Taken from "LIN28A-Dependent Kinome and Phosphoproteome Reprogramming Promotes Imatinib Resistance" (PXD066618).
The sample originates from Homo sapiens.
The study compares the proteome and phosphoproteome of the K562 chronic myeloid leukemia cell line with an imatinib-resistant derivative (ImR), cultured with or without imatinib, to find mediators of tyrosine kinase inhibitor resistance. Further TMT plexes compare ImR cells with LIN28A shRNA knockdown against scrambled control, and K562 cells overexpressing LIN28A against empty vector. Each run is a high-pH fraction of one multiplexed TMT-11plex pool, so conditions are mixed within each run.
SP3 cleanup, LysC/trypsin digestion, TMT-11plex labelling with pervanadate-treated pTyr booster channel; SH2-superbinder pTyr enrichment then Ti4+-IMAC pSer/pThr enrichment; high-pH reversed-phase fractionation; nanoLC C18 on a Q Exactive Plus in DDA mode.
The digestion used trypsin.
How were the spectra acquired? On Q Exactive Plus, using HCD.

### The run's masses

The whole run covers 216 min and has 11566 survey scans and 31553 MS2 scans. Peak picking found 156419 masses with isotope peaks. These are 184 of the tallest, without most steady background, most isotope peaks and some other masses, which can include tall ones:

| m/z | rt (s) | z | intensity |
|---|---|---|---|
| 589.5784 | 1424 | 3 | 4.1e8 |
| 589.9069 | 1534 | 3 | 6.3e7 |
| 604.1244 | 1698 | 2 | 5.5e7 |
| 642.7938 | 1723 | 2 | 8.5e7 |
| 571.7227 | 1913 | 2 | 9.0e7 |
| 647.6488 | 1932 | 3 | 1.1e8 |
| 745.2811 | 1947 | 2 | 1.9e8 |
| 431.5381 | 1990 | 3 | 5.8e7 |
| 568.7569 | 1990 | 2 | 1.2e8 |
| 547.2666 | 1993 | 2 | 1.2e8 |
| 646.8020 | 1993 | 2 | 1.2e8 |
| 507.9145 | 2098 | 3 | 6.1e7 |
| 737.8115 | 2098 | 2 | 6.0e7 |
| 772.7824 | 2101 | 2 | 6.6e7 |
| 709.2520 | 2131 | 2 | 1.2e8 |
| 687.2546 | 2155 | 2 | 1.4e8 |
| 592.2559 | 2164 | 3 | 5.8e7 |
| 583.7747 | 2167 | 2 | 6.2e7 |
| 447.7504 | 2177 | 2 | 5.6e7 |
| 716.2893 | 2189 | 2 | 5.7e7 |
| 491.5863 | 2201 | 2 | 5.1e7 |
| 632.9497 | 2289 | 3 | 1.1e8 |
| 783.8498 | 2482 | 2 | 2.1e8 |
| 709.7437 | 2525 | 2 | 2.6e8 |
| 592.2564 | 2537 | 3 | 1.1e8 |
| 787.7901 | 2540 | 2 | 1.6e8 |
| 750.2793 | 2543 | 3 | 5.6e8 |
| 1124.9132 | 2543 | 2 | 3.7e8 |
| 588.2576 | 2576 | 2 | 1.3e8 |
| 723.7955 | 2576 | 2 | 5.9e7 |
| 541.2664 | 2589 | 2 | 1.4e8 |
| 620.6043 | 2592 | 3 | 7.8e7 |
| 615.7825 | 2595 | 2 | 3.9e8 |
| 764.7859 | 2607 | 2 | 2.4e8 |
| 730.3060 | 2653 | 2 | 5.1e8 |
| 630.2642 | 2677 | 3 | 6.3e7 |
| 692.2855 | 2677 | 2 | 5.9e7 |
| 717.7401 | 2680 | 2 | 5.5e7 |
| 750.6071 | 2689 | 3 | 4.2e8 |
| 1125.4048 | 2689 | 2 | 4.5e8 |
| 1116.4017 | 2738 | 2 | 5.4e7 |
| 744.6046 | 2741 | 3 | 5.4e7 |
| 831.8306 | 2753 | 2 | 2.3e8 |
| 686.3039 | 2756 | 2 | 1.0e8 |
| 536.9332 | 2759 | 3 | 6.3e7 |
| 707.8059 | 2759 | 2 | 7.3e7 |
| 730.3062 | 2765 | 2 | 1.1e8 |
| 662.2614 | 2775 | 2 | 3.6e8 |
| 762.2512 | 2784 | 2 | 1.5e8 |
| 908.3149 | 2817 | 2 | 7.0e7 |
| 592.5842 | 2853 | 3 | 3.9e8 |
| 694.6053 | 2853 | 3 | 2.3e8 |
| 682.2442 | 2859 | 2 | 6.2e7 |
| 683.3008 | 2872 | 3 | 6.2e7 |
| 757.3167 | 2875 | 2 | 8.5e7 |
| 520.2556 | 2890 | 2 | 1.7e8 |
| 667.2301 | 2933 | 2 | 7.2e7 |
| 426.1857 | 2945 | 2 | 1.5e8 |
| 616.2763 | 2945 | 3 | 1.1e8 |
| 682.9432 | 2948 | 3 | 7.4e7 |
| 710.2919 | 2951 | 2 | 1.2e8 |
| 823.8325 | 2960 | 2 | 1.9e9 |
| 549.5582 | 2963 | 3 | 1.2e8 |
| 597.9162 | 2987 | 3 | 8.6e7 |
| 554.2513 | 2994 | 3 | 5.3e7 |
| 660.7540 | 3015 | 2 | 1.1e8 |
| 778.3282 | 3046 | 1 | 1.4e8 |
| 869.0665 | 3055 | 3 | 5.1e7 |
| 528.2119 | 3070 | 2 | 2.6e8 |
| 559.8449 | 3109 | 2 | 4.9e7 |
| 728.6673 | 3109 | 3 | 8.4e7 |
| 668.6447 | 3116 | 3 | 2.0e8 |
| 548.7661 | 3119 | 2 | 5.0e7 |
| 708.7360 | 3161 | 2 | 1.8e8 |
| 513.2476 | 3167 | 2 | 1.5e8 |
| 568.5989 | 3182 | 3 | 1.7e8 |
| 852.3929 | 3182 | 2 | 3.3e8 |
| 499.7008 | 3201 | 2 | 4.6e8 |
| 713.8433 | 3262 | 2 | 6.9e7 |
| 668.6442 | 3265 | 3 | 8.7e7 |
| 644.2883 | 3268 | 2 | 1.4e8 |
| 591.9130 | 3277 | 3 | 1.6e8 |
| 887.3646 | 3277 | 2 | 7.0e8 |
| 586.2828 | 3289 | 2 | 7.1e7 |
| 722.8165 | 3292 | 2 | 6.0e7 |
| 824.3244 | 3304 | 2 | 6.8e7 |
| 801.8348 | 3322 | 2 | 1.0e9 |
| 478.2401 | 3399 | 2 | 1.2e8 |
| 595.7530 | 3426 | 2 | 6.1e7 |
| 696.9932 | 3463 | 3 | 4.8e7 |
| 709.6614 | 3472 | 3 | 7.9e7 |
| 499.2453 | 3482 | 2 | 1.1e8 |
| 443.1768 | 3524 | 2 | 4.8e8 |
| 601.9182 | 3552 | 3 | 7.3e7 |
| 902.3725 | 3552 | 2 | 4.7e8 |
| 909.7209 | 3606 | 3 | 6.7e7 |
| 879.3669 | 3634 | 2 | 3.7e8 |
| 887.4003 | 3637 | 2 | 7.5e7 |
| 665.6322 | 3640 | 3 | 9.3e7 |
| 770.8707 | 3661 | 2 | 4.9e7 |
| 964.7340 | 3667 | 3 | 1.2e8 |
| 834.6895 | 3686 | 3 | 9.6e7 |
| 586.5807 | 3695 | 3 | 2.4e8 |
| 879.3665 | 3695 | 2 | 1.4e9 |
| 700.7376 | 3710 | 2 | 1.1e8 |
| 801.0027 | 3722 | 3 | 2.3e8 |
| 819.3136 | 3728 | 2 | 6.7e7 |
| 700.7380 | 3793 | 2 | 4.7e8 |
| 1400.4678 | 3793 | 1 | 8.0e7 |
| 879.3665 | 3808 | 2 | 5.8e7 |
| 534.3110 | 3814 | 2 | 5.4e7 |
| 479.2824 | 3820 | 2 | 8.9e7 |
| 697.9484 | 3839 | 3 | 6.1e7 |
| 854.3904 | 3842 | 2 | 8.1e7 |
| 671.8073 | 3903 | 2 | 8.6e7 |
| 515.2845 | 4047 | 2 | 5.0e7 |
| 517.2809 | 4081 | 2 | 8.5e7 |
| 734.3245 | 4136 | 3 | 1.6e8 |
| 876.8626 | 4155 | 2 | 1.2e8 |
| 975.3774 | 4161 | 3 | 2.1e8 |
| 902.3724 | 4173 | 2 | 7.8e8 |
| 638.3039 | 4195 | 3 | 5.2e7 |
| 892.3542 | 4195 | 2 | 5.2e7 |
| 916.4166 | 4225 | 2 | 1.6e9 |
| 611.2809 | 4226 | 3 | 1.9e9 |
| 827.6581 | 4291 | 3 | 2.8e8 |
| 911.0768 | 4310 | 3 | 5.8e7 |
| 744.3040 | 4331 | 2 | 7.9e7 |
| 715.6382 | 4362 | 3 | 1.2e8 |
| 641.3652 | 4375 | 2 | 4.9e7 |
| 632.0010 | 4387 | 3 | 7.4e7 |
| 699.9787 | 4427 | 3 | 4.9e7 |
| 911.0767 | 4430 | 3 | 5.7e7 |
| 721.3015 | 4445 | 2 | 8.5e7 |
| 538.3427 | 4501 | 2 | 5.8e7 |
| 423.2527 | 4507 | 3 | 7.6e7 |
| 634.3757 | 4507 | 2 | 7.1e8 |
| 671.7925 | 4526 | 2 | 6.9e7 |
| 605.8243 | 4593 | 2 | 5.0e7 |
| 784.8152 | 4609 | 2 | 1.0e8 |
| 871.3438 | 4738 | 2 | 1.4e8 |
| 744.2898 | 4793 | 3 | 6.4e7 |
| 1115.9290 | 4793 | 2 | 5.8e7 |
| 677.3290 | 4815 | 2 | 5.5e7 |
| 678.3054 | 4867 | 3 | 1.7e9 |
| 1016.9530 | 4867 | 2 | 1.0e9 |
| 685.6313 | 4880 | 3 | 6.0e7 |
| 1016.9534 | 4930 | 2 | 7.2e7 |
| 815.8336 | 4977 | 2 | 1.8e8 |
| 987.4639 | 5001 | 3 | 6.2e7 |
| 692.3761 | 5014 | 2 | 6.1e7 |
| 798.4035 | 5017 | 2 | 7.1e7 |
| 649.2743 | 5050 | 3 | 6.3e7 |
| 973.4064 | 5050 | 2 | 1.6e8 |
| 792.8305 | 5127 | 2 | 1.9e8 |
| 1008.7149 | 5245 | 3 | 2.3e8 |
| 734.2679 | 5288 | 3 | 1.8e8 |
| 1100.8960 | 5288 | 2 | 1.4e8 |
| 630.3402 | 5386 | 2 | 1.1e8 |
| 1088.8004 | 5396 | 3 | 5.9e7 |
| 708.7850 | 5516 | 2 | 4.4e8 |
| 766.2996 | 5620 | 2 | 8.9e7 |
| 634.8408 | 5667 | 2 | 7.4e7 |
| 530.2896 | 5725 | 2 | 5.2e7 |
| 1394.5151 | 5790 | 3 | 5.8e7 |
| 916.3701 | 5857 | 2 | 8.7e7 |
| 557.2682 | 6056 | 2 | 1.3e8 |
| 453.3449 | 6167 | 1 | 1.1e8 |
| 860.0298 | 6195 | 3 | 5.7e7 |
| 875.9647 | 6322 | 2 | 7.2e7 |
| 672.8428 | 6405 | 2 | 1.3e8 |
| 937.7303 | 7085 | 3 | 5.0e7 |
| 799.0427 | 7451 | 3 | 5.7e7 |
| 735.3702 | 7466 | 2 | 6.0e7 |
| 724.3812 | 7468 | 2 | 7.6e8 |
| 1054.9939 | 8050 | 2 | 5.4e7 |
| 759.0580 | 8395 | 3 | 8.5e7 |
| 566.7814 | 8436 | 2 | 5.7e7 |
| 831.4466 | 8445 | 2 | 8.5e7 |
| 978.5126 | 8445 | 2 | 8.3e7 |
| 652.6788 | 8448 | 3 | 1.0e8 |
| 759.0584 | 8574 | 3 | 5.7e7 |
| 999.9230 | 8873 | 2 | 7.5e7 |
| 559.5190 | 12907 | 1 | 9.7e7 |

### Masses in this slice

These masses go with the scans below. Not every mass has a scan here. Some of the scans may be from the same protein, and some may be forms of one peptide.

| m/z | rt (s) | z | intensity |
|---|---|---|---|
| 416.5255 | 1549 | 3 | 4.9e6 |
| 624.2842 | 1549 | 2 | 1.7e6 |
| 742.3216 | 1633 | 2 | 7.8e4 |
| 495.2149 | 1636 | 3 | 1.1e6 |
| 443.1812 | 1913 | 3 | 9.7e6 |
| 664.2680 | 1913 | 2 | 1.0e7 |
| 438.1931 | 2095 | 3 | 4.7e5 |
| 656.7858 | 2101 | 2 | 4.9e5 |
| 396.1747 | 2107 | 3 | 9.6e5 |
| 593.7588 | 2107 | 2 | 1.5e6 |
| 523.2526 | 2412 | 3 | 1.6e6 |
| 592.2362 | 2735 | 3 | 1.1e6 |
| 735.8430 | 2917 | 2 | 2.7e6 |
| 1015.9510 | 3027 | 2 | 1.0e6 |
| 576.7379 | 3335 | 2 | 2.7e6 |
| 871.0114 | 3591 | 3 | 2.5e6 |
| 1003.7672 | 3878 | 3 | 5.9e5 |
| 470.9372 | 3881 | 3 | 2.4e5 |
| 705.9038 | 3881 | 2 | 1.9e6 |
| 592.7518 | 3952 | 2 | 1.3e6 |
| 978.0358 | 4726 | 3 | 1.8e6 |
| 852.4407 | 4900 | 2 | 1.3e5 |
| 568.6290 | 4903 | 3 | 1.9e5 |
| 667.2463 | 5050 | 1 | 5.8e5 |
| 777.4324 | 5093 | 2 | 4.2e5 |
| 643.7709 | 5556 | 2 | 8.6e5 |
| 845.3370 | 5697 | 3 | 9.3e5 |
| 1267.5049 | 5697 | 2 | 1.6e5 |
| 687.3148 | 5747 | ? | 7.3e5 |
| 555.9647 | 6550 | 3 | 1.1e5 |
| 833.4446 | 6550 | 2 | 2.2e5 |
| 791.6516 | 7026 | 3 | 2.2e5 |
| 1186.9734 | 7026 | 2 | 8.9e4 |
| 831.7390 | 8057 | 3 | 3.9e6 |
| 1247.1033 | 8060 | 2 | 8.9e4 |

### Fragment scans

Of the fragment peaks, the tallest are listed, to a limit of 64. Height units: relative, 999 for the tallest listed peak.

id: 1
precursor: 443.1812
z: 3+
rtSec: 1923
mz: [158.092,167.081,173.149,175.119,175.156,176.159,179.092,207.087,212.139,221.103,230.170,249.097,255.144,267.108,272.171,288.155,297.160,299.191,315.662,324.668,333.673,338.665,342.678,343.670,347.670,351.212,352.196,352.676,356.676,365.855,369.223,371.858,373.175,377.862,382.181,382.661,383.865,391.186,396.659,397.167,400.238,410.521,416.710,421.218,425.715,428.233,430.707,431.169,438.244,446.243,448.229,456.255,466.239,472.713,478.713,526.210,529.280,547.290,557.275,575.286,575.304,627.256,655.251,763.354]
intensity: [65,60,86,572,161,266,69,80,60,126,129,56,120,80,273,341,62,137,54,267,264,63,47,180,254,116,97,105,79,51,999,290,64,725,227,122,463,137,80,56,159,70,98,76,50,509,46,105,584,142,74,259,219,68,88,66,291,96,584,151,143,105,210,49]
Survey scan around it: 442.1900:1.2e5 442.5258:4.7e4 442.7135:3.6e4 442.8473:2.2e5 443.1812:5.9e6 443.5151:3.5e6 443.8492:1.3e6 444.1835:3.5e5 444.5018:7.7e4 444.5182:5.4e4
Peptide matches:
1. [+229.1629]-S[+79.9663]EEHS[+79.9663]PPR (near certain)
Protein: RNA-binding protein 12B (RBM12B, Q8IXT5)
What each peak is: y(1)-NH3 = 158.092, y(1) = 175.119, cleaved tag = 230.170, EH-H2O internal = 249.097, y(2)-NH3 = 255.144, EH internal = 267.108, y(2) = 272.171, y(5)-H3PO4++ = 288.155, b(4)-H3PO4++ = 347.670, y(3)-H2O = 351.212, y(3)-NH3 = 352.196, y(6)-H3PO4++ = 352.676, y(3) = 369.223, b(4)++ = 396.659, b(1) = 397.167, prec-H3PO4+++ = 410.521, b(2)-H3PO4 = 428.233, b(5)-H3PO4++ = 431.169, y(4)-H3PO4 = 438.244, b(2) = 526.210, b(3)-H3PO4 = 557.275, y(5)-H3PO4 = 575.304, a(3) = 627.256, b(3) = 655.251

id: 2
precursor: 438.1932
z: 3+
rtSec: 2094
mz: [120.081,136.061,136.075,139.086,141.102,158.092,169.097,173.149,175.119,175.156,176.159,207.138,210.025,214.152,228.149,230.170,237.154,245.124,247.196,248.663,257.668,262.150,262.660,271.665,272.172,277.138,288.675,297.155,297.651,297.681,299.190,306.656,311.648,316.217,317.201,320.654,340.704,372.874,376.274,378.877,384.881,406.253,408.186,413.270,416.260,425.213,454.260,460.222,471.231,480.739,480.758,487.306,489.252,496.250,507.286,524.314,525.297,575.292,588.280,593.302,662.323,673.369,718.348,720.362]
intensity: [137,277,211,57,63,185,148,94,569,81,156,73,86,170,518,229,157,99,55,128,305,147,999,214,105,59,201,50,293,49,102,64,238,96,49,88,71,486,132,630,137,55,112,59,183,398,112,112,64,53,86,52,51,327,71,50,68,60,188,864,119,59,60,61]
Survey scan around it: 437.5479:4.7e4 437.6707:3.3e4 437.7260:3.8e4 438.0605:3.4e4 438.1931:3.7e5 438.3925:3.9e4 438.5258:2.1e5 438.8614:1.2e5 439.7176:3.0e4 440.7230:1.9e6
Peptide matches:
1. [+229.1629]-S[+79.9663]RS[+79.9663]PAYSR (near certain)
Protein: Cyclin-dependent kinase 12 (CDK12, Q9NYV4)
What each peak is: Y immonium = 136.075, y(1)-NH3 = 158.092, y(1) = 175.119, b(2)-H3PO4++ = 228.149, cleaved tag = 230.170, y(2)-NH3 = 245.124, y(2) = 262.150, b(2)++ = 277.138, y(5)++ = 297.155, b(3)-H3PO4++ = 311.648, y(3)-NH3 = 408.186, y(3) = 425.213, y(4) = 496.250, y(5)-H2O = 575.292, y(5) = 593.302, y(6)-H3PO4 = 662.323

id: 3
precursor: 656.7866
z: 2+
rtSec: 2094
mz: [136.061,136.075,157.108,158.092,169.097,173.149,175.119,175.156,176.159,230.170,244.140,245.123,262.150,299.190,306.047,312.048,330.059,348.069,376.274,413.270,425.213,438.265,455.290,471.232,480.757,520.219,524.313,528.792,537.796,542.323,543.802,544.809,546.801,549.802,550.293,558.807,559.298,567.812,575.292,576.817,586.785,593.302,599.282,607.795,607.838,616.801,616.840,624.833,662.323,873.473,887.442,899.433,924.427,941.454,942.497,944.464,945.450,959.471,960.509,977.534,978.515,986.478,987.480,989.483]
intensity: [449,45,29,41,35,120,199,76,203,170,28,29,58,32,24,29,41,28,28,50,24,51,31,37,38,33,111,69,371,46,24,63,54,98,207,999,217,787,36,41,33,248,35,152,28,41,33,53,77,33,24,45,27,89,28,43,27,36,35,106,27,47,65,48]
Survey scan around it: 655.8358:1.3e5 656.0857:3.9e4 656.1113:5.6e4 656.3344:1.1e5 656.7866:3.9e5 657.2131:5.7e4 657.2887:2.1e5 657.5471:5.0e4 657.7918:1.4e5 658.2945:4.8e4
Same neutral mass as scan 2, at another charge and at about the same time. Recurring here: that scan's y(1), y(2), y(3) and y(5).
Peptide matches:
1. [+229.1629]-S[+79.9663]RS[+79.9663]PAYSR (near certain)
Protein: Cyclin-dependent kinase 12 (CDK12, Q9NYV4)
What each peak is: Y immonium = 136.075, y(1)-H2O = 157.108, y(1)-NH3 = 158.092, y(1) = 175.119, cleaved tag = 230.170, y(2)-H2O = 244.140, y(2)-NH3 = 245.123, y(2) = 262.150, y(3) = 425.213, b(2)-H3PO4 = 455.290, y(5)-H2O = 575.292, y(5) = 593.302, prec-H3PO4++ = 607.795, y(6)-H3PO4 = 662.323

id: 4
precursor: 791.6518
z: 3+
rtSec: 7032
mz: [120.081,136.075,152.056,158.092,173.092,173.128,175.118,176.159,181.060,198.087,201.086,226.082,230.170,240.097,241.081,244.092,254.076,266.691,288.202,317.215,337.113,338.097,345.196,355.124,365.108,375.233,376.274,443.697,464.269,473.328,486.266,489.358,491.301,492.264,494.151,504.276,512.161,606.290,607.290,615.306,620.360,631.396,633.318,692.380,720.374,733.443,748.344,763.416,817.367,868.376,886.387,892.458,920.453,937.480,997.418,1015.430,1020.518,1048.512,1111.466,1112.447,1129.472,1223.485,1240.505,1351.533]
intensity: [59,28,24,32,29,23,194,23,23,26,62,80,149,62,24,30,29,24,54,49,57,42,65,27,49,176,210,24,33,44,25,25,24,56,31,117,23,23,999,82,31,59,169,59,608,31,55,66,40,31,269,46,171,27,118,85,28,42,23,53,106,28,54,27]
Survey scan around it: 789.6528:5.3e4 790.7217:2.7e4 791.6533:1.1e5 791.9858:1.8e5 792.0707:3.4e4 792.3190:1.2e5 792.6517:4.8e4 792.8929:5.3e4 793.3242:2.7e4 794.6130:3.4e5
Peptide matches:
1. [+229.1629]-DFDIAEQNES[+79.9663]S[+79.9663]DEESLR (near certain)
Protein: DnaJ homolog subfamily C member 1 (DNAJC1, Q96KC8)
What each peak is: F immonium = 120.081, y(1)-NH3 = 158.092, AE-CO internal = 173.092, y(1) = 175.118, AE internal = 201.086, NE-H2O internal = 226.082, cleaved tag = 230.170, NE internal = 244.092, y(2) = 288.202, b(1) = 345.196, y(3) = 375.233, a(2) = 464.269, y(4)-H2O = 486.266, b(2) = 492.264, y(4) = 504.276, b(3) = 607.290, y(5)-H2O = 615.306, y(5) = 633.318, a(4) = 692.380, b(4) = 720.374, y(6) = 748.344, y(7)-H3PO4 = 817.367, a(6) = 892.458, b(6) = 920.453, a(7) = 1020.518, b(7) = 1048.512

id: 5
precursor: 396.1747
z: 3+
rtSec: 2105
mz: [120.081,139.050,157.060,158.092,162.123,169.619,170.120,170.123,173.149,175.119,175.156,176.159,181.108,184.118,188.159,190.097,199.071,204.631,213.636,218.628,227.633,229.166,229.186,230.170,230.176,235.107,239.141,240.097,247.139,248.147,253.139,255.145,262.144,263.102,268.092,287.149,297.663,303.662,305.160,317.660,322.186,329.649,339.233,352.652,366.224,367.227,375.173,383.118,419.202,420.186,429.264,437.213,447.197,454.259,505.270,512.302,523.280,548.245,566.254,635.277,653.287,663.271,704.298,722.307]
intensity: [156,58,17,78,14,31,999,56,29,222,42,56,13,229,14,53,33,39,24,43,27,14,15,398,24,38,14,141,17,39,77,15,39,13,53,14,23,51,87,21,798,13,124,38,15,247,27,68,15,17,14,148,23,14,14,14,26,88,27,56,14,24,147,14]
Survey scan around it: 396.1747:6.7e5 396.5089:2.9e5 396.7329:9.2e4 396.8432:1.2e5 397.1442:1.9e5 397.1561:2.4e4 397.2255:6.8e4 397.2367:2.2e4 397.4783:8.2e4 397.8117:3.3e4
Peptide matches:
1. [+229.1629]-HSS[+79.9663]EDFR (likely)
2. [+229.1629]-HS[+79.9663]SEDFR (long shot)
Protein: RNA-binding protein 12B (RBM12B, Q8IXT5)
What each peak is, taking the likeliest candidate: F immonium = 120.081, y(1)-NH3 = 158.092, y(1) = 175.119, b(1)++ = 184.118, b(2)-H2O++ = 218.628, b(2)++ = 227.633, cleaved tag = 230.170, DF-CO internal = 235.107, b(3)-H3PO4++ = 262.144, DF internal = 263.102, y(2)-NH3 = 305.160, y(2) = 322.186, a(1) = 339.233, b(1) = 367.227, y(3)-H2O = 419.202, y(3)-NH3 = 420.186, y(3) = 437.213, b(2) = 454.259, b(3)-H3PO4 = 523.280, y(4)-H2O = 548.245, y(4) = 566.254, y(5)-H3PO4 = 635.277, y(6)-H3PO4 = 722.307

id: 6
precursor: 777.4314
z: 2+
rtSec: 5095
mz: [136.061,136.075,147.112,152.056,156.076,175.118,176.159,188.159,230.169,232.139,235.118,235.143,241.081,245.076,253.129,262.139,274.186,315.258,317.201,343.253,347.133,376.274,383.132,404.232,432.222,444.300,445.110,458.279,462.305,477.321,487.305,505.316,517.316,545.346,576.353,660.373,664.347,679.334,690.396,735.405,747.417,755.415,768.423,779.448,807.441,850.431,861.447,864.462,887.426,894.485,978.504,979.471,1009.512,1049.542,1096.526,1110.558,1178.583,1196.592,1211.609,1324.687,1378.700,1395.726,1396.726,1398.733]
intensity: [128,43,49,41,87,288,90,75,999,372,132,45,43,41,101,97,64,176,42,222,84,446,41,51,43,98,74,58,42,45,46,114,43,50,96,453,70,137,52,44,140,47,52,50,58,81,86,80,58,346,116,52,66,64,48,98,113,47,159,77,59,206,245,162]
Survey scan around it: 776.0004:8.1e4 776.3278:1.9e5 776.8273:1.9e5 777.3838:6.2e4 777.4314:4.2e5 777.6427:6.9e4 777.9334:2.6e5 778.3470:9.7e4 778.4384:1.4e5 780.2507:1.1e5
Peptide matches:
1. [+229.1629]-LTTDFGNAEK[+229.1629] (near certain)
Protein: Transferrin receptor protein 1 (TFRC, P02786)
What each peak is: cleaved tag = 230.169, a(1) = 315.258, b(1) = 343.253, y(1) = 376.274, b(2) = 444.300, y(2)-H2O = 487.305, y(2) = 505.316, b(3) = 545.346, y(3) = 576.353, b(4) = 660.373, y(4) = 690.396, y(5) = 747.417, prec-H2O++ = 768.423, a(5) = 779.448, b(5) = 807.441, b(6) = 864.462, y(6) = 894.485, b(7) = 978.504, y(7) = 1009.512, b(8) = 1049.542, y(8) = 1110.558, b(9) = 1178.583, y(9) = 1211.609

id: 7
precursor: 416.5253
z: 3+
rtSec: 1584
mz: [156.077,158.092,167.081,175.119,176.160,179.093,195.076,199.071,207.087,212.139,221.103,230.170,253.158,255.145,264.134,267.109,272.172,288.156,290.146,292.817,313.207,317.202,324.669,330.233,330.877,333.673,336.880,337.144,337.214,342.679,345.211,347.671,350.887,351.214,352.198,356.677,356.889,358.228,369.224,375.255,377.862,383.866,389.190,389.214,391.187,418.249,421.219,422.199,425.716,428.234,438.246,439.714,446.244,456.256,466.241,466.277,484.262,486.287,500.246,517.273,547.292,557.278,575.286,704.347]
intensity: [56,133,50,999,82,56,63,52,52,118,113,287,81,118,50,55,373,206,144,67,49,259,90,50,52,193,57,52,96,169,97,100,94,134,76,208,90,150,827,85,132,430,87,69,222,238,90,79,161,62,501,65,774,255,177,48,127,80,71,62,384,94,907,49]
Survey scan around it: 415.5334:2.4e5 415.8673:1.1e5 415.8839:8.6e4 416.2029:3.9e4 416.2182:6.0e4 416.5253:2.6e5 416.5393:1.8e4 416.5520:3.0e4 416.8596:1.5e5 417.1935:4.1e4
Compared with scan 1, the neutral mass is about 79.97 Da lighter. Recurring here: that scan's y(1), y(2) and y(3). Shifted by that mass, divided by the ion's charge: that scan's b(1) to 317.202, b(2) to 446.244, b(3) to 575.286, b(4)++ to 356.677.
Peptide matches:
1. [+229.1629]-SEEHS[+79.9663]PPR (near certain)
Protein: RNA-binding protein 12B (RBM12B, Q8IXT5)
What each peak is: y(1)-NH3 = 158.092, y(1) = 175.119, cleaved tag = 230.170, y(2)-NH3 = 255.145, EH internal = 267.109, y(2) = 272.172, y(5)-H3PO4++ = 288.156, b(1) = 317.202, y(5)++ = 337.144, b(4)-H2O++ = 347.671, y(3)-H2O = 351.214, y(3)-NH3 = 352.198, b(4)++ = 356.677, y(3) = 369.224, prec-H3PO4+++ = 383.866, b(5)-H3PO4++ = 391.187, a(2) = 418.249, b(2)-H2O = 428.234, y(4)-H3PO4 = 438.246, b(6)-H3PO4++ = 439.714, b(2) = 446.244, a(3) = 547.292, b(3)-H2O = 557.278, b(3) = 575.286, y(6)-H3PO4 = 704.347

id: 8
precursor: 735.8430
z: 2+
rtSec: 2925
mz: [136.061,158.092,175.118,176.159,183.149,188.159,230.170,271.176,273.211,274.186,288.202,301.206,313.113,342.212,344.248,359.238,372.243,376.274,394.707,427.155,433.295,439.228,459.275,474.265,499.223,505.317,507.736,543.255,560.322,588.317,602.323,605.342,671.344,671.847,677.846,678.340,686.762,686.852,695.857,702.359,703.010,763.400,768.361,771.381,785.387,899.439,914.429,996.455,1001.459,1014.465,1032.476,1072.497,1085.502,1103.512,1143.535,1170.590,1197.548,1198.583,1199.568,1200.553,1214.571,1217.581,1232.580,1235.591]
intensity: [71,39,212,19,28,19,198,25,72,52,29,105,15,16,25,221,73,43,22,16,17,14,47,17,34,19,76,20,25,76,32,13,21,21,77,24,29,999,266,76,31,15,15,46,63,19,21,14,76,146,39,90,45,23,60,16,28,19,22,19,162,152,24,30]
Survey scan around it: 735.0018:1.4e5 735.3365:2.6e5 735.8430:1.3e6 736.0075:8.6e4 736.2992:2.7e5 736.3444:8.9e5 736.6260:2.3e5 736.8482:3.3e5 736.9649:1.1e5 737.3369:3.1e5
Peptide matches:
1. [+229.1629]-AASENS[+79.9663]QDALR (near certain)
Protein: DNA-binding protein Ikaros (IKZF1, Q13422)
What each peak is: y(1)-NH3 = 158.092, y(1) = 175.118, cleaved tag = 230.170, y(2)-NH3 = 271.176, a(1) = 273.211, y(2) = 288.202, b(1) = 301.206, y(3)-NH3 = 342.212, a(2) = 344.248, y(3) = 359.238, b(2) = 372.243, b(3) = 459.275, y(4) = 474.265, a(4) = 560.322, b(4) = 588.317, y(5) = 602.323, y(6)-H3PO4 = 671.344, prec-H3PO4++ = 686.852, b(5) = 702.359, b(6)-H3PO4 = 771.381, y(7)-H3PO4 = 785.387, b(7)-H3PO4 = 899.439, y(8)-H3PO4 = 914.429, y(9)-H3PO4 = 1001.459, b(8)-H3PO4 = 1014.465, y(10)-H3PO4 = 1072.497, b(9)-H3PO4 = 1085.502, b(10)-H3PO4 = 1198.583

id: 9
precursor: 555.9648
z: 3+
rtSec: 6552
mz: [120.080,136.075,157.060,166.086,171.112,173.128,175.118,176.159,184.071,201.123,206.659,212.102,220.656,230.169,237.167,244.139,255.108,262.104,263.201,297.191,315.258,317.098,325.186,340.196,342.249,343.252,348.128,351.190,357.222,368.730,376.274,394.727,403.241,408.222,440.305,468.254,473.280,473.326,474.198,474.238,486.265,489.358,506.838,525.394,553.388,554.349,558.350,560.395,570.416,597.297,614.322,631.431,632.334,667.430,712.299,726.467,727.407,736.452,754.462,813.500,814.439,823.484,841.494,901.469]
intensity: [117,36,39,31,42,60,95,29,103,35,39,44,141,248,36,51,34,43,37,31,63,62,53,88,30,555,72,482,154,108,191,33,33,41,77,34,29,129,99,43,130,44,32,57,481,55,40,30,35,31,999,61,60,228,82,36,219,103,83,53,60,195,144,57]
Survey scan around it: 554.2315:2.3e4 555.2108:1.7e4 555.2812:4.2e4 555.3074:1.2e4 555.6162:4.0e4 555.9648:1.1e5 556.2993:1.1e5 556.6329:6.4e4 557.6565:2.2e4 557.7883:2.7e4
Peptide matches:
1. [+229.1629]-LPLNSSLGAELS[+79.9663]R (near certain)
Protein: Cyclin-dependent kinase 12 (CDK12, Q9NYV4)
What each peak is: LG internal = 171.112, SL-CO internal = 173.128, y(1) = 175.118, SL internal = 201.123, cleaved tag = 230.169, y(2)-H3PO4 = 244.139, a(1) = 315.258, PLN internal = 325.186, b(1) = 343.252, y(3)-H3PO4 = 357.222, b(2) = 440.305, y(4)-H3PO4 = 486.265, a(3) = 525.394, b(3) = 553.388, y(6)-H3PO4 = 614.322, b(4) = 667.430, y(6) = 712.299, a(5) = 726.467, y(7)-H3PO4 = 727.407, b(5)-H2O = 736.452, b(5) = 754.462, a(6) = 813.500, y(8)-H3PO4 = 814.439, b(6)-H2O = 823.484, b(6) = 841.494, y(9)-H3PO4 = 901.469

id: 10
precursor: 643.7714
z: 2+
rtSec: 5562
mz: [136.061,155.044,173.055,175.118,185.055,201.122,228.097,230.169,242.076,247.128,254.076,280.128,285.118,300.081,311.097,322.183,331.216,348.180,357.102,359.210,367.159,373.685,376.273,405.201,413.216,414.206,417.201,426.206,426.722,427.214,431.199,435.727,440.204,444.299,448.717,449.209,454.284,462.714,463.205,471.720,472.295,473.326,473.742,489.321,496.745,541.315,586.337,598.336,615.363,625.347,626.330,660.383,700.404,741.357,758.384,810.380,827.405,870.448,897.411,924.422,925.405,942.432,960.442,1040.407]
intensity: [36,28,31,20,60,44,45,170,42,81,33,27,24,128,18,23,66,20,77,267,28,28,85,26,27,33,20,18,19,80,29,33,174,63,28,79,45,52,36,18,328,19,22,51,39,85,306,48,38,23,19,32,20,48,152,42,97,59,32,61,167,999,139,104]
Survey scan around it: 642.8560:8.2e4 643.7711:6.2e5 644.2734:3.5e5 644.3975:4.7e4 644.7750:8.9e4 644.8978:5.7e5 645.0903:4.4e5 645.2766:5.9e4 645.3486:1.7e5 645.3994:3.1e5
Peptide matches: unknown

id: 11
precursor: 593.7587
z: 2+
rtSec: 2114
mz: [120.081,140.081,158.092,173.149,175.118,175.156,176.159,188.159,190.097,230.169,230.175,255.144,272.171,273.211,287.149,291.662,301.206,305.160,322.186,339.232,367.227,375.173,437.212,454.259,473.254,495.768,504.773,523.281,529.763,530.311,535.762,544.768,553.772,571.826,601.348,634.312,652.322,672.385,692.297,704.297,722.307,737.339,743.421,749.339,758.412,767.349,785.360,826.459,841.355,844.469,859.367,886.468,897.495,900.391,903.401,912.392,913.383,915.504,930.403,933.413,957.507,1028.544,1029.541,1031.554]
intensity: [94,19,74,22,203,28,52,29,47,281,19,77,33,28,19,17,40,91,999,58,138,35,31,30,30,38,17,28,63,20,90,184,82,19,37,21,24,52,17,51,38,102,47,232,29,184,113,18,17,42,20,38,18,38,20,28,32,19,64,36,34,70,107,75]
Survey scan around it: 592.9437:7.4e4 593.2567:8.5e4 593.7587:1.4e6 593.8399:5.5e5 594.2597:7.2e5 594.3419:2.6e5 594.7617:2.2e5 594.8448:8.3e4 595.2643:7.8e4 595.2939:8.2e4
Peptide matches:
1. [+229.1629]-HSS[+79.9663]EDFR (very likely)
Protein: RNA-binding protein 12B (RBM12B, Q8IXT5)
What each peak is: F immonium = 120.081, y(1)-NH3 = 158.092, y(1) = 175.118, cleaved tag = 230.169, y(2)-NH3 = 305.160, y(2) = 322.186, a(1) = 339.232, b(1) = 367.227, y(3) = 437.212, b(2) = 454.259, b(3)-H3PO4 = 523.281, prec-H3PO4++ = 544.768, b(4)-H3PO4 = 652.322, y(6)-H3PO4 = 722.307, b(5)-H3PO4 = 767.349

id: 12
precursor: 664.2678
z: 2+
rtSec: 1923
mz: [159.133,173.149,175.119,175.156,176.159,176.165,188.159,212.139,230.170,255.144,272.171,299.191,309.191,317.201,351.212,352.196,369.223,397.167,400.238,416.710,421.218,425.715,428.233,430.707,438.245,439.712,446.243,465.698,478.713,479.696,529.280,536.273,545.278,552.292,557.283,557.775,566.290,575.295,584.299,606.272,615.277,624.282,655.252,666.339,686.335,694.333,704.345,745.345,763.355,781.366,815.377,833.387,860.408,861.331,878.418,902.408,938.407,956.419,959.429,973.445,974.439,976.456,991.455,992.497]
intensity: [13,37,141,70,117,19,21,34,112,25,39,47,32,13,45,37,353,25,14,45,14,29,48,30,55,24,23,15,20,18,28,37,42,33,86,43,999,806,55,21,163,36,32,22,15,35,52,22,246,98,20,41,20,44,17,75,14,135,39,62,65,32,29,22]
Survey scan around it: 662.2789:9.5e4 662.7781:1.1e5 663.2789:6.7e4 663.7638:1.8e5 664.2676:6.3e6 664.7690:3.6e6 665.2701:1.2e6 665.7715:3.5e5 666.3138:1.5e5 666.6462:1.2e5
The same neutral mass as scan 1, at another charge and at about the same time. Shared peaks include scan 1's b(1), b(3), y(1), y(2) and y(3).
Peptide matches:
1. [+229.1629]-S[+79.9663]EEHS[+79.9663]PPR (near certain)
Protein: RNA-binding protein 12B (RBM12B, Q8IXT5)
What each peak is: y(1) = 175.119, cleaved tag = 230.170, y(2)-NH3 = 255.144, y(2) = 272.171, y(3)-H2O = 351.212, y(3)-NH3 = 352.196, y(3) = 369.223, b(1) = 397.167, b(2)-H3PO4 = 428.233, y(4)-H3PO4 = 438.245, b(6)-H3PO4++ = 479.696, prec-H3PO4++ = 615.277, b(3) = 655.252, b(4)-H3PO4 = 694.333, y(6)-H3PO4 = 704.345, y(7)-H3PO4 = 833.387, b(5)-H3PO4 = 861.331

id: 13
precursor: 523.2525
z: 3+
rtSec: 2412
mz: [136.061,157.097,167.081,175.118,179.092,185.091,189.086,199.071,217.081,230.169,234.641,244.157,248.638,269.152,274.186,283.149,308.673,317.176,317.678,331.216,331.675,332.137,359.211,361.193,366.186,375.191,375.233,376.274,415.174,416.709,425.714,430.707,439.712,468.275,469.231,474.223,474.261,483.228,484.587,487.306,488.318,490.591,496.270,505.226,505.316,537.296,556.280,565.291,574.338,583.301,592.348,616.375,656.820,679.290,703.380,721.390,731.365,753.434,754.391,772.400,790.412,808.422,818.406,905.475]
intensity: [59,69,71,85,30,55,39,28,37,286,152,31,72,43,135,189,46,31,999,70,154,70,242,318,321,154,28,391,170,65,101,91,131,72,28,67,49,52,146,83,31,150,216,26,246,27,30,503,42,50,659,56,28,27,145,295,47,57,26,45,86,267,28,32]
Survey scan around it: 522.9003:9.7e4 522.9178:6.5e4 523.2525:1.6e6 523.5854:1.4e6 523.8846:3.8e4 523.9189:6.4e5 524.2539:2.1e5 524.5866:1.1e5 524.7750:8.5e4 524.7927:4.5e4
Peptide matches:
1. [+229.1629]-EHS[+79.9663]PSESEK[+229.1629] (near certain)
Protein: Transcriptional repressor NF-X1 (NFX1, Q12986)
What each peak is: PS-CO internal = 157.097, PS-H2O internal = 167.081, PS internal = 185.091, SE-CO internal = 189.086, SE-H2O internal = 199.071, SE internal = 217.081, cleaved tag = 230.169, y(2)-H2O++ = 244.157, b(2)++ = 248.638, b(3)-H3PO4++ = 283.149, a(1) = 331.216, b(4)-H3PO4++ = 331.675, b(3)++ = 332.137, b(1) = 359.211, b(5)-H3PO4++ = 375.191, y(1) = 376.274, b(5)-H2O++ = 415.174, b(6)-H3PO4++ = 439.712, a(2) = 468.275, b(7)-H3PO4++ = 483.228, y(2)-H2O = 487.306, prec-H3PO4+++ = 490.591, b(2) = 496.270, y(2) = 505.316, y(8)-H3PO4++ = 556.280, b(3)-H3PO4 = 565.291, y(3)-H2O = 574.338, y(3) = 592.348, y(4)-H2O = 703.380, y(4) = 721.390, y(5)-H2O = 790.412, y(5) = 808.422, y(6) = 905.475

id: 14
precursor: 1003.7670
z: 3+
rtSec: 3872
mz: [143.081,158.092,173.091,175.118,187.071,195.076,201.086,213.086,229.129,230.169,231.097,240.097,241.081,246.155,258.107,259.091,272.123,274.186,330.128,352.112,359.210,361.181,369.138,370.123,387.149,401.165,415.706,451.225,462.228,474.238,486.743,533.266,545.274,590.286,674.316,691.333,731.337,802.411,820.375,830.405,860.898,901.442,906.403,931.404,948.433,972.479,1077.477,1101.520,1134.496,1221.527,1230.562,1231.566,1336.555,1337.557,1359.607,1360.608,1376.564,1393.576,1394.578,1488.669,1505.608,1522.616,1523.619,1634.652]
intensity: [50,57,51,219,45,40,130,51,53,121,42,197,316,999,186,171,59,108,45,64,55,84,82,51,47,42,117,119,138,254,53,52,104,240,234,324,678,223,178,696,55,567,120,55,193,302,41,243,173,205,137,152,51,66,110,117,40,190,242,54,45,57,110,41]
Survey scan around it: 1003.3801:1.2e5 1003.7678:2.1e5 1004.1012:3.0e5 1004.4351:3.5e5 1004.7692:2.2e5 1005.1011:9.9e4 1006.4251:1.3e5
Peptide matches:
1. [+229.1629]-EDAEGVAAEEEQEGDSGEQETGATDAR (near certain)
Protein: DnaJ homolog subfamily C member 1 (DNAJC1, Q96KC8)
What each peak is: AA internal = 143.081, y(1)-NH3 = 158.092, AT internal = 173.091, y(1) = 175.118, DA internal = 187.071, AE internal = 201.086, ET-H2O internal = 213.086, y(2)-NH3 = 229.129, cleaved tag = 230.169, ET internal = 231.097, EQ-H2O internal = 240.097, EE-H2O internal = 241.081, y(2) = 246.155, EQ internal = 258.107, EE internal = 259.091, AAE internal = 272.123, AEE internal = 330.128, b(1) = 359.210, y(3) = 361.181, EEQ-H2O internal = 369.138, EEQ internal = 387.149, AAEE internal = 401.165, y(4) = 462.228, b(2) = 474.238, y(5) = 533.266, b(3) = 545.274, y(6) = 590.286, b(4) = 674.316, y(7) = 691.333, b(5) = 731.337, a(6) = 802.411, y(8) = 820.375, b(6) = 830.405, b(7) = 901.442, y(9)-NH3 = 931.404, y(9) = 948.433, b(8) = 972.479, y(10) = 1077.477, b(9) = 1101.520, y(11) = 1134.496, y(12) = 1221.527, b(10) = 1230.562, b(10) isotope = 1231.566, y(13) = 1336.555, y(13) isotope = 1337.557, b(11) = 1359.607, b(11) isotope = 1360.608, y(14) = 1393.576, y(14) isotope = 1394.578, y(15) = 1522.616

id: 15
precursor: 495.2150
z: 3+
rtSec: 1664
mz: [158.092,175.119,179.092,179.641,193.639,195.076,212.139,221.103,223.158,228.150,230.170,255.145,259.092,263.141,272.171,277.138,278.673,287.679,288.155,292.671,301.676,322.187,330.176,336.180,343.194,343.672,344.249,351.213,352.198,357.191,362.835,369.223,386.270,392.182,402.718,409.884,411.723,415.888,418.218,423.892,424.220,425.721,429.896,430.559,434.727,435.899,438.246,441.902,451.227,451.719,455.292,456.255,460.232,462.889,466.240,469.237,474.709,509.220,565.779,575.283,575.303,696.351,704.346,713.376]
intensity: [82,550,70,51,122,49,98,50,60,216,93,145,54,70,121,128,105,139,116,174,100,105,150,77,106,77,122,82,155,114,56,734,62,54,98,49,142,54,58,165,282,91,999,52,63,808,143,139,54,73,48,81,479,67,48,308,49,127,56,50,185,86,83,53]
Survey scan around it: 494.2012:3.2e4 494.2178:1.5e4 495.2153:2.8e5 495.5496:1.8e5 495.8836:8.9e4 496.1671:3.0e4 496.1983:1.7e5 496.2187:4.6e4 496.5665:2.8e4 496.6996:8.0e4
Against scan 1, this peptide measures about 156.10 Da heavier. Recurring here: scan 1's y(1), y(2) and y(3). Moved by the same mass, divided by the ion's charge: that scan's b(4)++ to 474.709 (b(5)++ here).
Peptide matches:
1. [+229.1629]-RS[+79.9663]EEHS[+79.9663]PPR (near certain)
Protein: RNA-binding protein 12B (RBM12B, Q8IXT5)
What each peak is: y(1)-NH3 = 158.092, y(1) = 175.119, b(1)++ = 193.639, b(2)-H3PO4++ = 228.150, cleaved tag = 230.170, y(2)-NH3 = 255.145, y(2) = 272.171, b(2)++ = 277.138, y(5)-H3PO4++ = 288.155, b(3)-H3PO4++ = 292.671, y(3)-H2O = 351.213, y(3)-NH3 = 352.198, b(4)-H3PO4++ = 357.191, y(3) = 369.223, b(1) = 386.270, b(5)-H3PO4++ = 425.721, y(4)-H3PO4 = 438.246, b(2)-H3PO4 = 455.292, b(5)++ = 474.709, b(6)-H3PO4++ = 509.220, y(5)-H3PO4 = 575.303, y(6)-H3PO4 = 704.346, b(4)-H3PO4 = 713.376

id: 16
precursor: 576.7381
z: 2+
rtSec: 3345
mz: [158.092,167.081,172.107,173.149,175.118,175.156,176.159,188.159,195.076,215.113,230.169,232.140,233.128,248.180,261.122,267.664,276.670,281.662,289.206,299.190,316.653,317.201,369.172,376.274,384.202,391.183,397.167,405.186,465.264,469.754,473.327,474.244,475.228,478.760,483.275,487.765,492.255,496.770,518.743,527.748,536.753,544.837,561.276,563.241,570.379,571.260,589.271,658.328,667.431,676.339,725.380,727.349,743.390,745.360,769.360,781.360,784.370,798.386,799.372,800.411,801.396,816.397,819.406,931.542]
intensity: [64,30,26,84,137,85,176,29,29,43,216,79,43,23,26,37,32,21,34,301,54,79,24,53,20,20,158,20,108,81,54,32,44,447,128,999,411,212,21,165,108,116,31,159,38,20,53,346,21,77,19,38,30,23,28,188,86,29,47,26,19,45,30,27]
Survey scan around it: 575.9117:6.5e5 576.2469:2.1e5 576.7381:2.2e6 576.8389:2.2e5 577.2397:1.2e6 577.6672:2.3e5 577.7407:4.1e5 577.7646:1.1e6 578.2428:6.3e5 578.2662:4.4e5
Peptide matches:
1. [+229.1629]-S[+79.9663]PS[+79.9663]PYGR (near certain)
Protein: Cyclin-dependent kinase 12 (CDK12, Q9NYV4)
What each peak is: y(1)-NH3 = 158.092, y(1) = 175.118, y(2)-NH3 = 215.113, cleaved tag = 230.169, y(2) = 232.140, a(1) = 369.172, b(1) = 397.167, y(4)-H2O = 474.244, y(4)-NH3 = 475.228, y(4) = 492.255, prec-H3PO4++ = 527.748, y(5)-H3PO4 = 561.276, b(3)-H3PO4 = 563.241, y(6)-H3PO4 = 658.328

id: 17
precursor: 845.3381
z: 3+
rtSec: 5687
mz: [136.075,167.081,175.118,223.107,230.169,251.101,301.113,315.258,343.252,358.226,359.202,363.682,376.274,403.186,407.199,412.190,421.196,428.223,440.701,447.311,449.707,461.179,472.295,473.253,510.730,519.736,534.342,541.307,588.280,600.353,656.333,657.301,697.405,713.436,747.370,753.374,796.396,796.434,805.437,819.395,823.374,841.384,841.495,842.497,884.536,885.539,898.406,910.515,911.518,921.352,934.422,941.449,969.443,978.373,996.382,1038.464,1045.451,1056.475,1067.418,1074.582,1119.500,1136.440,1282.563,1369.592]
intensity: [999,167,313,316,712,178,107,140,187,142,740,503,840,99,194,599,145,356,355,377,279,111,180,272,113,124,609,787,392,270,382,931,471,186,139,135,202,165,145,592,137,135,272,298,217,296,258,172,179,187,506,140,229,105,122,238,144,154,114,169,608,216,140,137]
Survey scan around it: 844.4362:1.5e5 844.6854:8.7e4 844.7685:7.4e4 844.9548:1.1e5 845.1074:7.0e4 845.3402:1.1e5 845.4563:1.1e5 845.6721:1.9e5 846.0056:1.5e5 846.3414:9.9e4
Peptide matches:
1. [+229.1629]-QDDS[+79.9663]PSGASYGQDYDLS[+79.9663]PSR (near certain)
Protein: Cyclin-dependent kinase 12 (CDK12, Q9NYV4)
What each peak is: Y immonium = 136.075, y(1) = 175.118, SY-CO internal = 223.107, cleaved tag = 230.169, SY internal = 251.101, GQD internal = 301.113, b(1) = 358.226, y(3) = 359.202, y(4)-H3PO4 = 428.223, b(2) = 473.253, y(5)-H3PO4 = 541.307, b(3) = 588.280, y(6)-H3PO4 = 656.333, b(4)-H3PO4 = 657.301, y(7)-H3PO4 = 819.395, b(6)-H3PO4 = 841.384, b(7)-H3PO4 = 898.406, b(6)-H2O = 921.352, y(8)-H3PO4 = 934.422, b(8)-H3PO4 = 969.443, b(7)-H2O = 978.373, b(7) = 996.382, b(9)-H3PO4 = 1056.475, b(8) = 1067.418, y(10)-H3PO4 = 1119.500, b(9)-H2O = 1136.440, y(11)-H3PO4 = 1282.563, y(12)-H3PO4 = 1369.592

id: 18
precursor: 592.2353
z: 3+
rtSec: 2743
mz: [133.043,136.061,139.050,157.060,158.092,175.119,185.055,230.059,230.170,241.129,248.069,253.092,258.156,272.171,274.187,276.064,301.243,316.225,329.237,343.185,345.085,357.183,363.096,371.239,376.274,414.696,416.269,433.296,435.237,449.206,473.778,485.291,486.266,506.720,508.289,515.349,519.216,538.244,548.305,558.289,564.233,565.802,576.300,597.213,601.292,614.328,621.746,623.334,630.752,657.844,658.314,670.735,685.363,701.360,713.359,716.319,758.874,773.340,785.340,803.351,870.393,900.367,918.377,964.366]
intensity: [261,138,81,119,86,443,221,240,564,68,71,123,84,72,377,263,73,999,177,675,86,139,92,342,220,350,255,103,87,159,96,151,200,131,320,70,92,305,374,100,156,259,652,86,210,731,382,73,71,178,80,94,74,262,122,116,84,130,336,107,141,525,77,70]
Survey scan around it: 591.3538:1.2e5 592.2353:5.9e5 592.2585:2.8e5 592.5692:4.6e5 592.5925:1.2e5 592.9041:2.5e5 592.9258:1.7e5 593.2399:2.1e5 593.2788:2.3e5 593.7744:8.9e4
Peptide matches:
1. [+229.1629]-VSC[+57.0215]HDS[+79.9663]DDDIM[+15.9949]R (near certain)
Protein: Nucleolar protein 8 (NOL8, Q76FK4)
What each peak is: C(cam) immonium = 133.043, y(1)-NH3 = 158.092, y(1) = 175.119, cleaved tag = 230.170, y(2)-CH4SO = 258.156, a(1) = 301.243, b(1) = 329.237, b(4)++ = 357.183, y(3)-CH4SO = 371.239, b(5)++ = 414.696, b(2) = 416.269, y(3) = 435.237, b(6)-H3PO4++ = 449.206, y(4)-CH4SO = 486.266, b(7)-H3PO4++ = 506.720, a(3) = 548.305, b(3)-H2O = 558.289, b(8)-H3PO4++ = 564.233, b(3) = 576.300, y(5)-CH4SO = 601.292, b(9)-H3PO4++ = 621.746, b(9)++ = 670.735, a(4) = 685.363, b(4) = 713.359, y(6)-CH4SO = 716.319, y(8)-H3PO4 = 964.366

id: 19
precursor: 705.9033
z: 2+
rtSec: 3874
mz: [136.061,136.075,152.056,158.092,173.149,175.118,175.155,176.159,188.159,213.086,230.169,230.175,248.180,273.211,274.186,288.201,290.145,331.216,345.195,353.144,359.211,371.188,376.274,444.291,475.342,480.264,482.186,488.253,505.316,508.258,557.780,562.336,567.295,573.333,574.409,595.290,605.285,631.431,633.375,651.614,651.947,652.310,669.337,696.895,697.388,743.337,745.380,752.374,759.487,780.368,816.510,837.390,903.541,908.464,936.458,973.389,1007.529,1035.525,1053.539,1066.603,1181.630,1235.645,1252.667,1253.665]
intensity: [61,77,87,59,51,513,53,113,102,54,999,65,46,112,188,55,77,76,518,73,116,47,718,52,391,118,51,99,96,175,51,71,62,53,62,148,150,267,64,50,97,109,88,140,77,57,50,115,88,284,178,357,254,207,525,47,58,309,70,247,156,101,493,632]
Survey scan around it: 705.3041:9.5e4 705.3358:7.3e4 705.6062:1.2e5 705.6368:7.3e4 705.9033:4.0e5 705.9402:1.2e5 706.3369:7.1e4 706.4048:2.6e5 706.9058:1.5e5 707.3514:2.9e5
Peptide matches:
1. [+229.1629]-DYSGQGVVK[+229.1629] (near certain)
Protein: WD repeat-containing protein 1 (WDR1, O75083)
What each peak is: Y immonium = 136.075, cleaved tag = 230.169, b(1) = 345.195, y(1) = 376.274, y(2) = 475.342, a(2) = 480.264, b(2) = 508.258, a(3) = 567.295, y(3) = 574.409, b(3) = 595.290, y(4) = 631.431, b(4) = 652.310, prec-H2O++ = 696.895, prec-NH3++ = 697.388, a(5) = 752.374, y(5) = 759.487, b(5) = 780.368, y(6) = 816.510, b(6) = 837.390, y(7) = 903.541, a(7) = 908.464, b(7) = 936.458, a(8) = 1007.529, b(8) = 1035.525, y(8) = 1066.603

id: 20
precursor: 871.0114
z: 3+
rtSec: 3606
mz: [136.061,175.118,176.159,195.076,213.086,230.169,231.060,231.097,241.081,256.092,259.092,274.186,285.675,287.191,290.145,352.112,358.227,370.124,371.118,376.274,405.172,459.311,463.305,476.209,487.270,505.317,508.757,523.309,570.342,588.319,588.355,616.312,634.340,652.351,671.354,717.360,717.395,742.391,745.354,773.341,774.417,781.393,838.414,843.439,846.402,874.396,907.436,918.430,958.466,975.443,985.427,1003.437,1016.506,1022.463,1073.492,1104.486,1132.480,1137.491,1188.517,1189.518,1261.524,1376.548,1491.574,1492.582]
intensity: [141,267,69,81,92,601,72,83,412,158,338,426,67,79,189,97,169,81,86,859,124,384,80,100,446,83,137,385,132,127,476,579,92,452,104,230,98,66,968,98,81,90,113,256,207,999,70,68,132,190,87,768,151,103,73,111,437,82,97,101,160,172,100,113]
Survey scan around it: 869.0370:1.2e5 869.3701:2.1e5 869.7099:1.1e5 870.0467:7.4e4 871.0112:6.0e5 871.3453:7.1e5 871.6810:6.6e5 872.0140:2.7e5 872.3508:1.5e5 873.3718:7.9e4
Peptide matches:
1. [+229.1629]-GAEEEEEEEDDDS[+79.9663]GEEM[+15.9949]K[+229.1629] (near certain)
Protein: Dematin (DMTN, Q08495)
What each peak is: cleaved tag = 230.169, DD internal = 231.060, EE-CO internal = 231.097, EE-H2O internal = 241.081, EE internal = 259.092, b(1) = 287.191, b(2) = 358.227, y(1) = 376.274, y(2)-CH4SO = 459.311, b(3) = 487.270, y(2) = 523.309, a(4) = 588.319, y(3)-CH4SO = 588.355, b(4) = 616.312, y(3)-H2O = 634.340, y(3) = 652.351, a(5) = 717.360, y(4)-CH4SO = 717.395, b(5) = 745.354, y(5)-CH4SO = 774.417, y(4) = 781.393, y(5) = 838.414, a(6) = 846.402, b(6) = 874.396, y(6)-H3PO4 = 907.436, a(7) = 975.443, b(7)-H2O = 985.427, b(7) = 1003.437, y(7)-H3PO4 = 1022.463, a(8) = 1104.486, b(8) = 1132.480, y(8)-H3PO4 = 1137.491, b(9) = 1261.524, b(10) = 1376.548, b(11) = 1491.574, b(11) isotope = 1492.582

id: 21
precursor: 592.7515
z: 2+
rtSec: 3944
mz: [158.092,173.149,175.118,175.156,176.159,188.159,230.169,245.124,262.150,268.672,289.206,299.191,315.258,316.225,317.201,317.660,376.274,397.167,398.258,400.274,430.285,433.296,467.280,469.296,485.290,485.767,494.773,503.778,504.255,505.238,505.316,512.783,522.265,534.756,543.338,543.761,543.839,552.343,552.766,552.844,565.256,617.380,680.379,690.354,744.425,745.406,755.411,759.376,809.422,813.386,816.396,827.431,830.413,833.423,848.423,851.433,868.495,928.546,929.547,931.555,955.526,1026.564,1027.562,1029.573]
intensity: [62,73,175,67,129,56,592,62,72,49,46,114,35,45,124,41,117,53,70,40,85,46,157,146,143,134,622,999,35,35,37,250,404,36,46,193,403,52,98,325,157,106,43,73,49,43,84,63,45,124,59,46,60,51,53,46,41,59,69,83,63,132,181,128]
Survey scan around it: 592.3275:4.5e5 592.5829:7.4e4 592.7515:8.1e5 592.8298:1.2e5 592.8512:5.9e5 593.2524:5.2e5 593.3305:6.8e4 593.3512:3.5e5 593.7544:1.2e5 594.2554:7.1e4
Peptide matches:
1. [+229.1629]-S[+79.9663]VS[+79.9663]PYSR (near certain)
Protein: Cyclin-dependent kinase 12 (CDK12, Q9NYV4)
What each peak is: y(1)-NH3 = 158.092, y(1) = 175.118, cleaved tag = 230.169, y(2)-NH3 = 245.124, y(2) = 262.150, b(1) = 397.167, b(2)-H3PO4 = 398.258, y(4)-H2O = 504.255, y(4)-NH3 = 505.238, y(4) = 522.265, prec-H3PO4++ = 543.761, b(3)-H3PO4 = 565.256, y(6)-H3PO4 = 690.354

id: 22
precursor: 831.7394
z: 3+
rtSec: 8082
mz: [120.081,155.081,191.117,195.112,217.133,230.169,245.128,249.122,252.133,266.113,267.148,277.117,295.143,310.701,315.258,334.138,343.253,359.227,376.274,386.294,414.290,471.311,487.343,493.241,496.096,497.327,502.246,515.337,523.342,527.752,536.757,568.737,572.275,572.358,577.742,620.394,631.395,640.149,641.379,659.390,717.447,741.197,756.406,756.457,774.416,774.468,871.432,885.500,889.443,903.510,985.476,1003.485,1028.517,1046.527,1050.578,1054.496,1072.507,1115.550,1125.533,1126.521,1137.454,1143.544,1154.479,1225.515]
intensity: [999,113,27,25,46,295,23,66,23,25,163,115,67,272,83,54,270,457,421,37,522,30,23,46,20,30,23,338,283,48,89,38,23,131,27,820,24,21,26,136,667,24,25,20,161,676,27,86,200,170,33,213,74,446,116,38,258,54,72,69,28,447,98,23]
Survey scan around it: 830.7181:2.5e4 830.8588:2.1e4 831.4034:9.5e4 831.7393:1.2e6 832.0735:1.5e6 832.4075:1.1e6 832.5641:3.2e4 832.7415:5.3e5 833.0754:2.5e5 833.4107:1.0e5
Peptide matches:
1. [+229.1629]-LATGSDDNC[+47.9847]AAFFEGPPFK[+229.1629] (very likely)
Protein: WD repeat-containing protein 1 (WDR1, O75083)
What each peak is: F immonium = 120.081, GP internal = 155.081, PP internal = 195.112, PF-CO internal = 217.133, cleaved tag = 230.169, PF internal = 245.128, FE-CO internal = 249.122, GPP internal = 252.133, FF-CO internal = 267.148, FE internal = 277.117, FF internal = 295.143, y(3)++ = 310.701, a(1) = 315.258, FEG internal = 334.138, b(1) = 343.253, y(4)++ = 359.227, y(1) = 376.274, a(2) = 386.294, b(2) = 414.290, a(3) = 487.343, DDNC[+47.9847] internal = 496.096, b(3)-H2O = 497.327, b(3) = 515.337, y(2) = 523.342, b(4) = 572.358, y(3) = 620.394, a(5) = 631.395, b(5)-H2O = 641.379, b(5) = 659.390, y(4) = 717.447, b(6)-H2O = 756.406, b(6) = 774.416, y(5) = 774.468, b(7)-H2O = 871.432, y(6)-H2O = 885.500, b(7) = 889.443, y(6) = 903.510, b(8)-H2O = 985.476, b(8) = 1003.485, y(7) = 1050.578, b(9)-NH3 = 1137.454, b(9) = 1154.479, b(10) = 1225.515

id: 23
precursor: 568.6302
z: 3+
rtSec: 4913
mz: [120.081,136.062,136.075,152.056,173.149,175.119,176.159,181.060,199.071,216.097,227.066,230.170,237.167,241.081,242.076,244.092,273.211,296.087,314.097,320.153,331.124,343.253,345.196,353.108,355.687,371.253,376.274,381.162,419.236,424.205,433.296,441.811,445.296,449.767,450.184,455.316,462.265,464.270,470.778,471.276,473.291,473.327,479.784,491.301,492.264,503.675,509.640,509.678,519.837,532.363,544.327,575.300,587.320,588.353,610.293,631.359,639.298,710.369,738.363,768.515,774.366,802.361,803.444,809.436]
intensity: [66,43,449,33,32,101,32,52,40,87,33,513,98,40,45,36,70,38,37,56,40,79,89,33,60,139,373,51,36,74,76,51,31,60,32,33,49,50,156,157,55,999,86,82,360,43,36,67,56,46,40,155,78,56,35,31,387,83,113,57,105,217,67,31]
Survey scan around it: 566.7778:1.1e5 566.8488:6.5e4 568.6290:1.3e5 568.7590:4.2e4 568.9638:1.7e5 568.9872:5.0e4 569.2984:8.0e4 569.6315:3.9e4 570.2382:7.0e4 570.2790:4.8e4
Peptide matches:
1. [+229.1629]-DFM[+15.9949]YVSQDPK[+229.1629] (near certain)
Protein: Trifunctional enzyme subunit beta, mitochondrial (HADHB, P55084)
What each peak is: F immonium = 120.081, Y immonium = 136.075, SQ internal = 216.097, cleaved tag = 230.170, y(2)++ = 237.167, QD internal = 244.092, SQD internal = 331.124, b(1) = 345.196, y(1) = 376.274, y(2)-H2O = 455.316, a(2) = 464.270, y(2) = 473.327, b(2) = 492.264, b(3)-CH4SO = 575.300, y(3) = 588.353, b(3) = 639.298, b(4)-CH4SO = 738.363, a(4) = 774.366, b(4) = 802.361, y(5) = 803.444

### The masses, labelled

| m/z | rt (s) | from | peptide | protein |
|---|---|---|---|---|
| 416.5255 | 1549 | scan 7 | [+229.1629]-SEEHS[+79.9663]PPR | RBM12B |
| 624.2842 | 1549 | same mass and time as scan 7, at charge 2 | [+229.1629]-SEEHS[+79.9663]PPR | RBM12B |
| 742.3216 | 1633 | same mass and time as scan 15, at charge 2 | [+229.1629]-RS[+79.9663]EEHS[+79.9663]PPR | RBM12B |
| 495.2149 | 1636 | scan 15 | [+229.1629]-RS[+79.9663]EEHS[+79.9663]PPR | RBM12B |
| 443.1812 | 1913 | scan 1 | [+229.1629]-S[+79.9663]EEHS[+79.9663]PPR | RBM12B |
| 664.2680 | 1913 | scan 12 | [+229.1629]-S[+79.9663]EEHS[+79.9663]PPR | RBM12B |
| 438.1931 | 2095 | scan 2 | [+229.1629]-S[+79.9663]RS[+79.9663]PAYSR | CDK12 |
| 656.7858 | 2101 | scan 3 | [+229.1629]-S[+79.9663]RS[+79.9663]PAYSR | CDK12 |
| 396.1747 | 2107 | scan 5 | [+229.1629]-HSS[+79.9663]EDFR (site uncertain) | RBM12B |
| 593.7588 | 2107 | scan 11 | [+229.1629]-HSS[+79.9663]EDFR | RBM12B |
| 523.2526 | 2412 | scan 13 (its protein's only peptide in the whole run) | [+229.1629]-EHS[+79.9663]PSESEK[+229.1629] | NFX1 (rests on one peptide) |
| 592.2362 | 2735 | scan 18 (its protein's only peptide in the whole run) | [+229.1629]-VSC[+57.0215]HDS[+79.9663]DDDIM[+15.9949]R | NOL8 (rests on one peptide) |
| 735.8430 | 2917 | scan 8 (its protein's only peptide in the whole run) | [+229.1629]-AASENS[+79.9663]QDALR | IKZF1 (rests on one peptide) |
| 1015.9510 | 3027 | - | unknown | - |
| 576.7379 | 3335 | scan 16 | [+229.1629]-S[+79.9663]PS[+79.9663]PYGR | CDK12 |
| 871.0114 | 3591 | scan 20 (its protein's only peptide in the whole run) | [+229.1629]-GAEEEEEEEDDDS[+79.9663]GEEM[+15.9949]K[+229.1629] | DMTN (rests on one peptide) |
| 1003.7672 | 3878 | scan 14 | [+229.1629]-EDAEGVAAEEEQEGDSGEQETGATDAR | DNAJC1 |
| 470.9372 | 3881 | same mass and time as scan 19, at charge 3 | [+229.1629]-DYSGQGVVK[+229.1629] | WDR1 |
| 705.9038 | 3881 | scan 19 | [+229.1629]-DYSGQGVVK[+229.1629] | WDR1 |
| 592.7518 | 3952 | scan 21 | [+229.1629]-S[+79.9663]VS[+79.9663]PYSR | CDK12 |
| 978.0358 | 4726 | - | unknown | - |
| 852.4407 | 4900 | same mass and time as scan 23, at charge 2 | [+229.1629]-DFM[+15.9949]YVSQDPK[+229.1629] | HADHB |
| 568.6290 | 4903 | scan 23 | [+229.1629]-DFM[+15.9949]YVSQDPK[+229.1629] | HADHB |
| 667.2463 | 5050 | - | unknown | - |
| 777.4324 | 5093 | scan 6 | [+229.1629]-LTTDFGNAEK[+229.1629] | TFRC |
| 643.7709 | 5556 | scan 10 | unknown | - |
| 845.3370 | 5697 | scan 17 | [+229.1629]-QDDS[+79.9663]PSGASYGQDYDLS[+79.9663]PSR | CDK12 |
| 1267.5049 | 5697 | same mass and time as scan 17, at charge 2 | [+229.1629]-QDDS[+79.9663]PSGASYGQDYDLS[+79.9663]PSR | CDK12 |
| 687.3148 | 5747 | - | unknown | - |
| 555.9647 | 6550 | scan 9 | [+229.1629]-LPLNSSLGAELS[+79.9663]R | CDK12 |
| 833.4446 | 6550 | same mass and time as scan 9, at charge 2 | [+229.1629]-LPLNSSLGAELS[+79.9663]R | CDK12 |
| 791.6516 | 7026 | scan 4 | [+229.1629]-DFDIAEQNES[+79.9663]S[+79.9663]DEESLR | DNAJC1 |
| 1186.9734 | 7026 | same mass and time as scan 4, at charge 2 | [+229.1629]-DFDIAEQNES[+79.9663]S[+79.9663]DEESLR | DNAJC1 |
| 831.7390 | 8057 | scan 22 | [+229.1629]-LATGSDDNC[+47.9847]AAFFEGPPFK[+229.1629] | WDR1 |
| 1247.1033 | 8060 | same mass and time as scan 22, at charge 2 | [+229.1629]-LATGSDDNC[+47.9847]AAFFEGPPFK[+229.1629] | WDR1 |

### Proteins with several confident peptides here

- Scans 1, 5, 7, 11, 12 and 15: 3 peptides of RNA-binding protein 12B (RBM12B, Q8IXT5). These scans cover residues 249-257 and 560-566 of its 1001 residues.
- Scans 2, 3, 9, 16, 17 and 21: 5 peptides of Cyclin-dependent kinase 12 (CDK12, Q9NYV4). These scans cover residues 233-252, 301-307, 323-329, 357-364 and 389-401 of its 1490 residues.
- Scans 4 and 14: 2 peptides of DnaJ homolog subfamily C member 1 (DNAJC1, Q96KC8). These scans cover residues 415-441 and 470-486 of its 554 residues.
- Scans 19 and 22: 2 peptides of WD repeat-containing protein 1 (WDR1, O75083). These scans cover residues 162-180 and 397-405 of its 606 residues.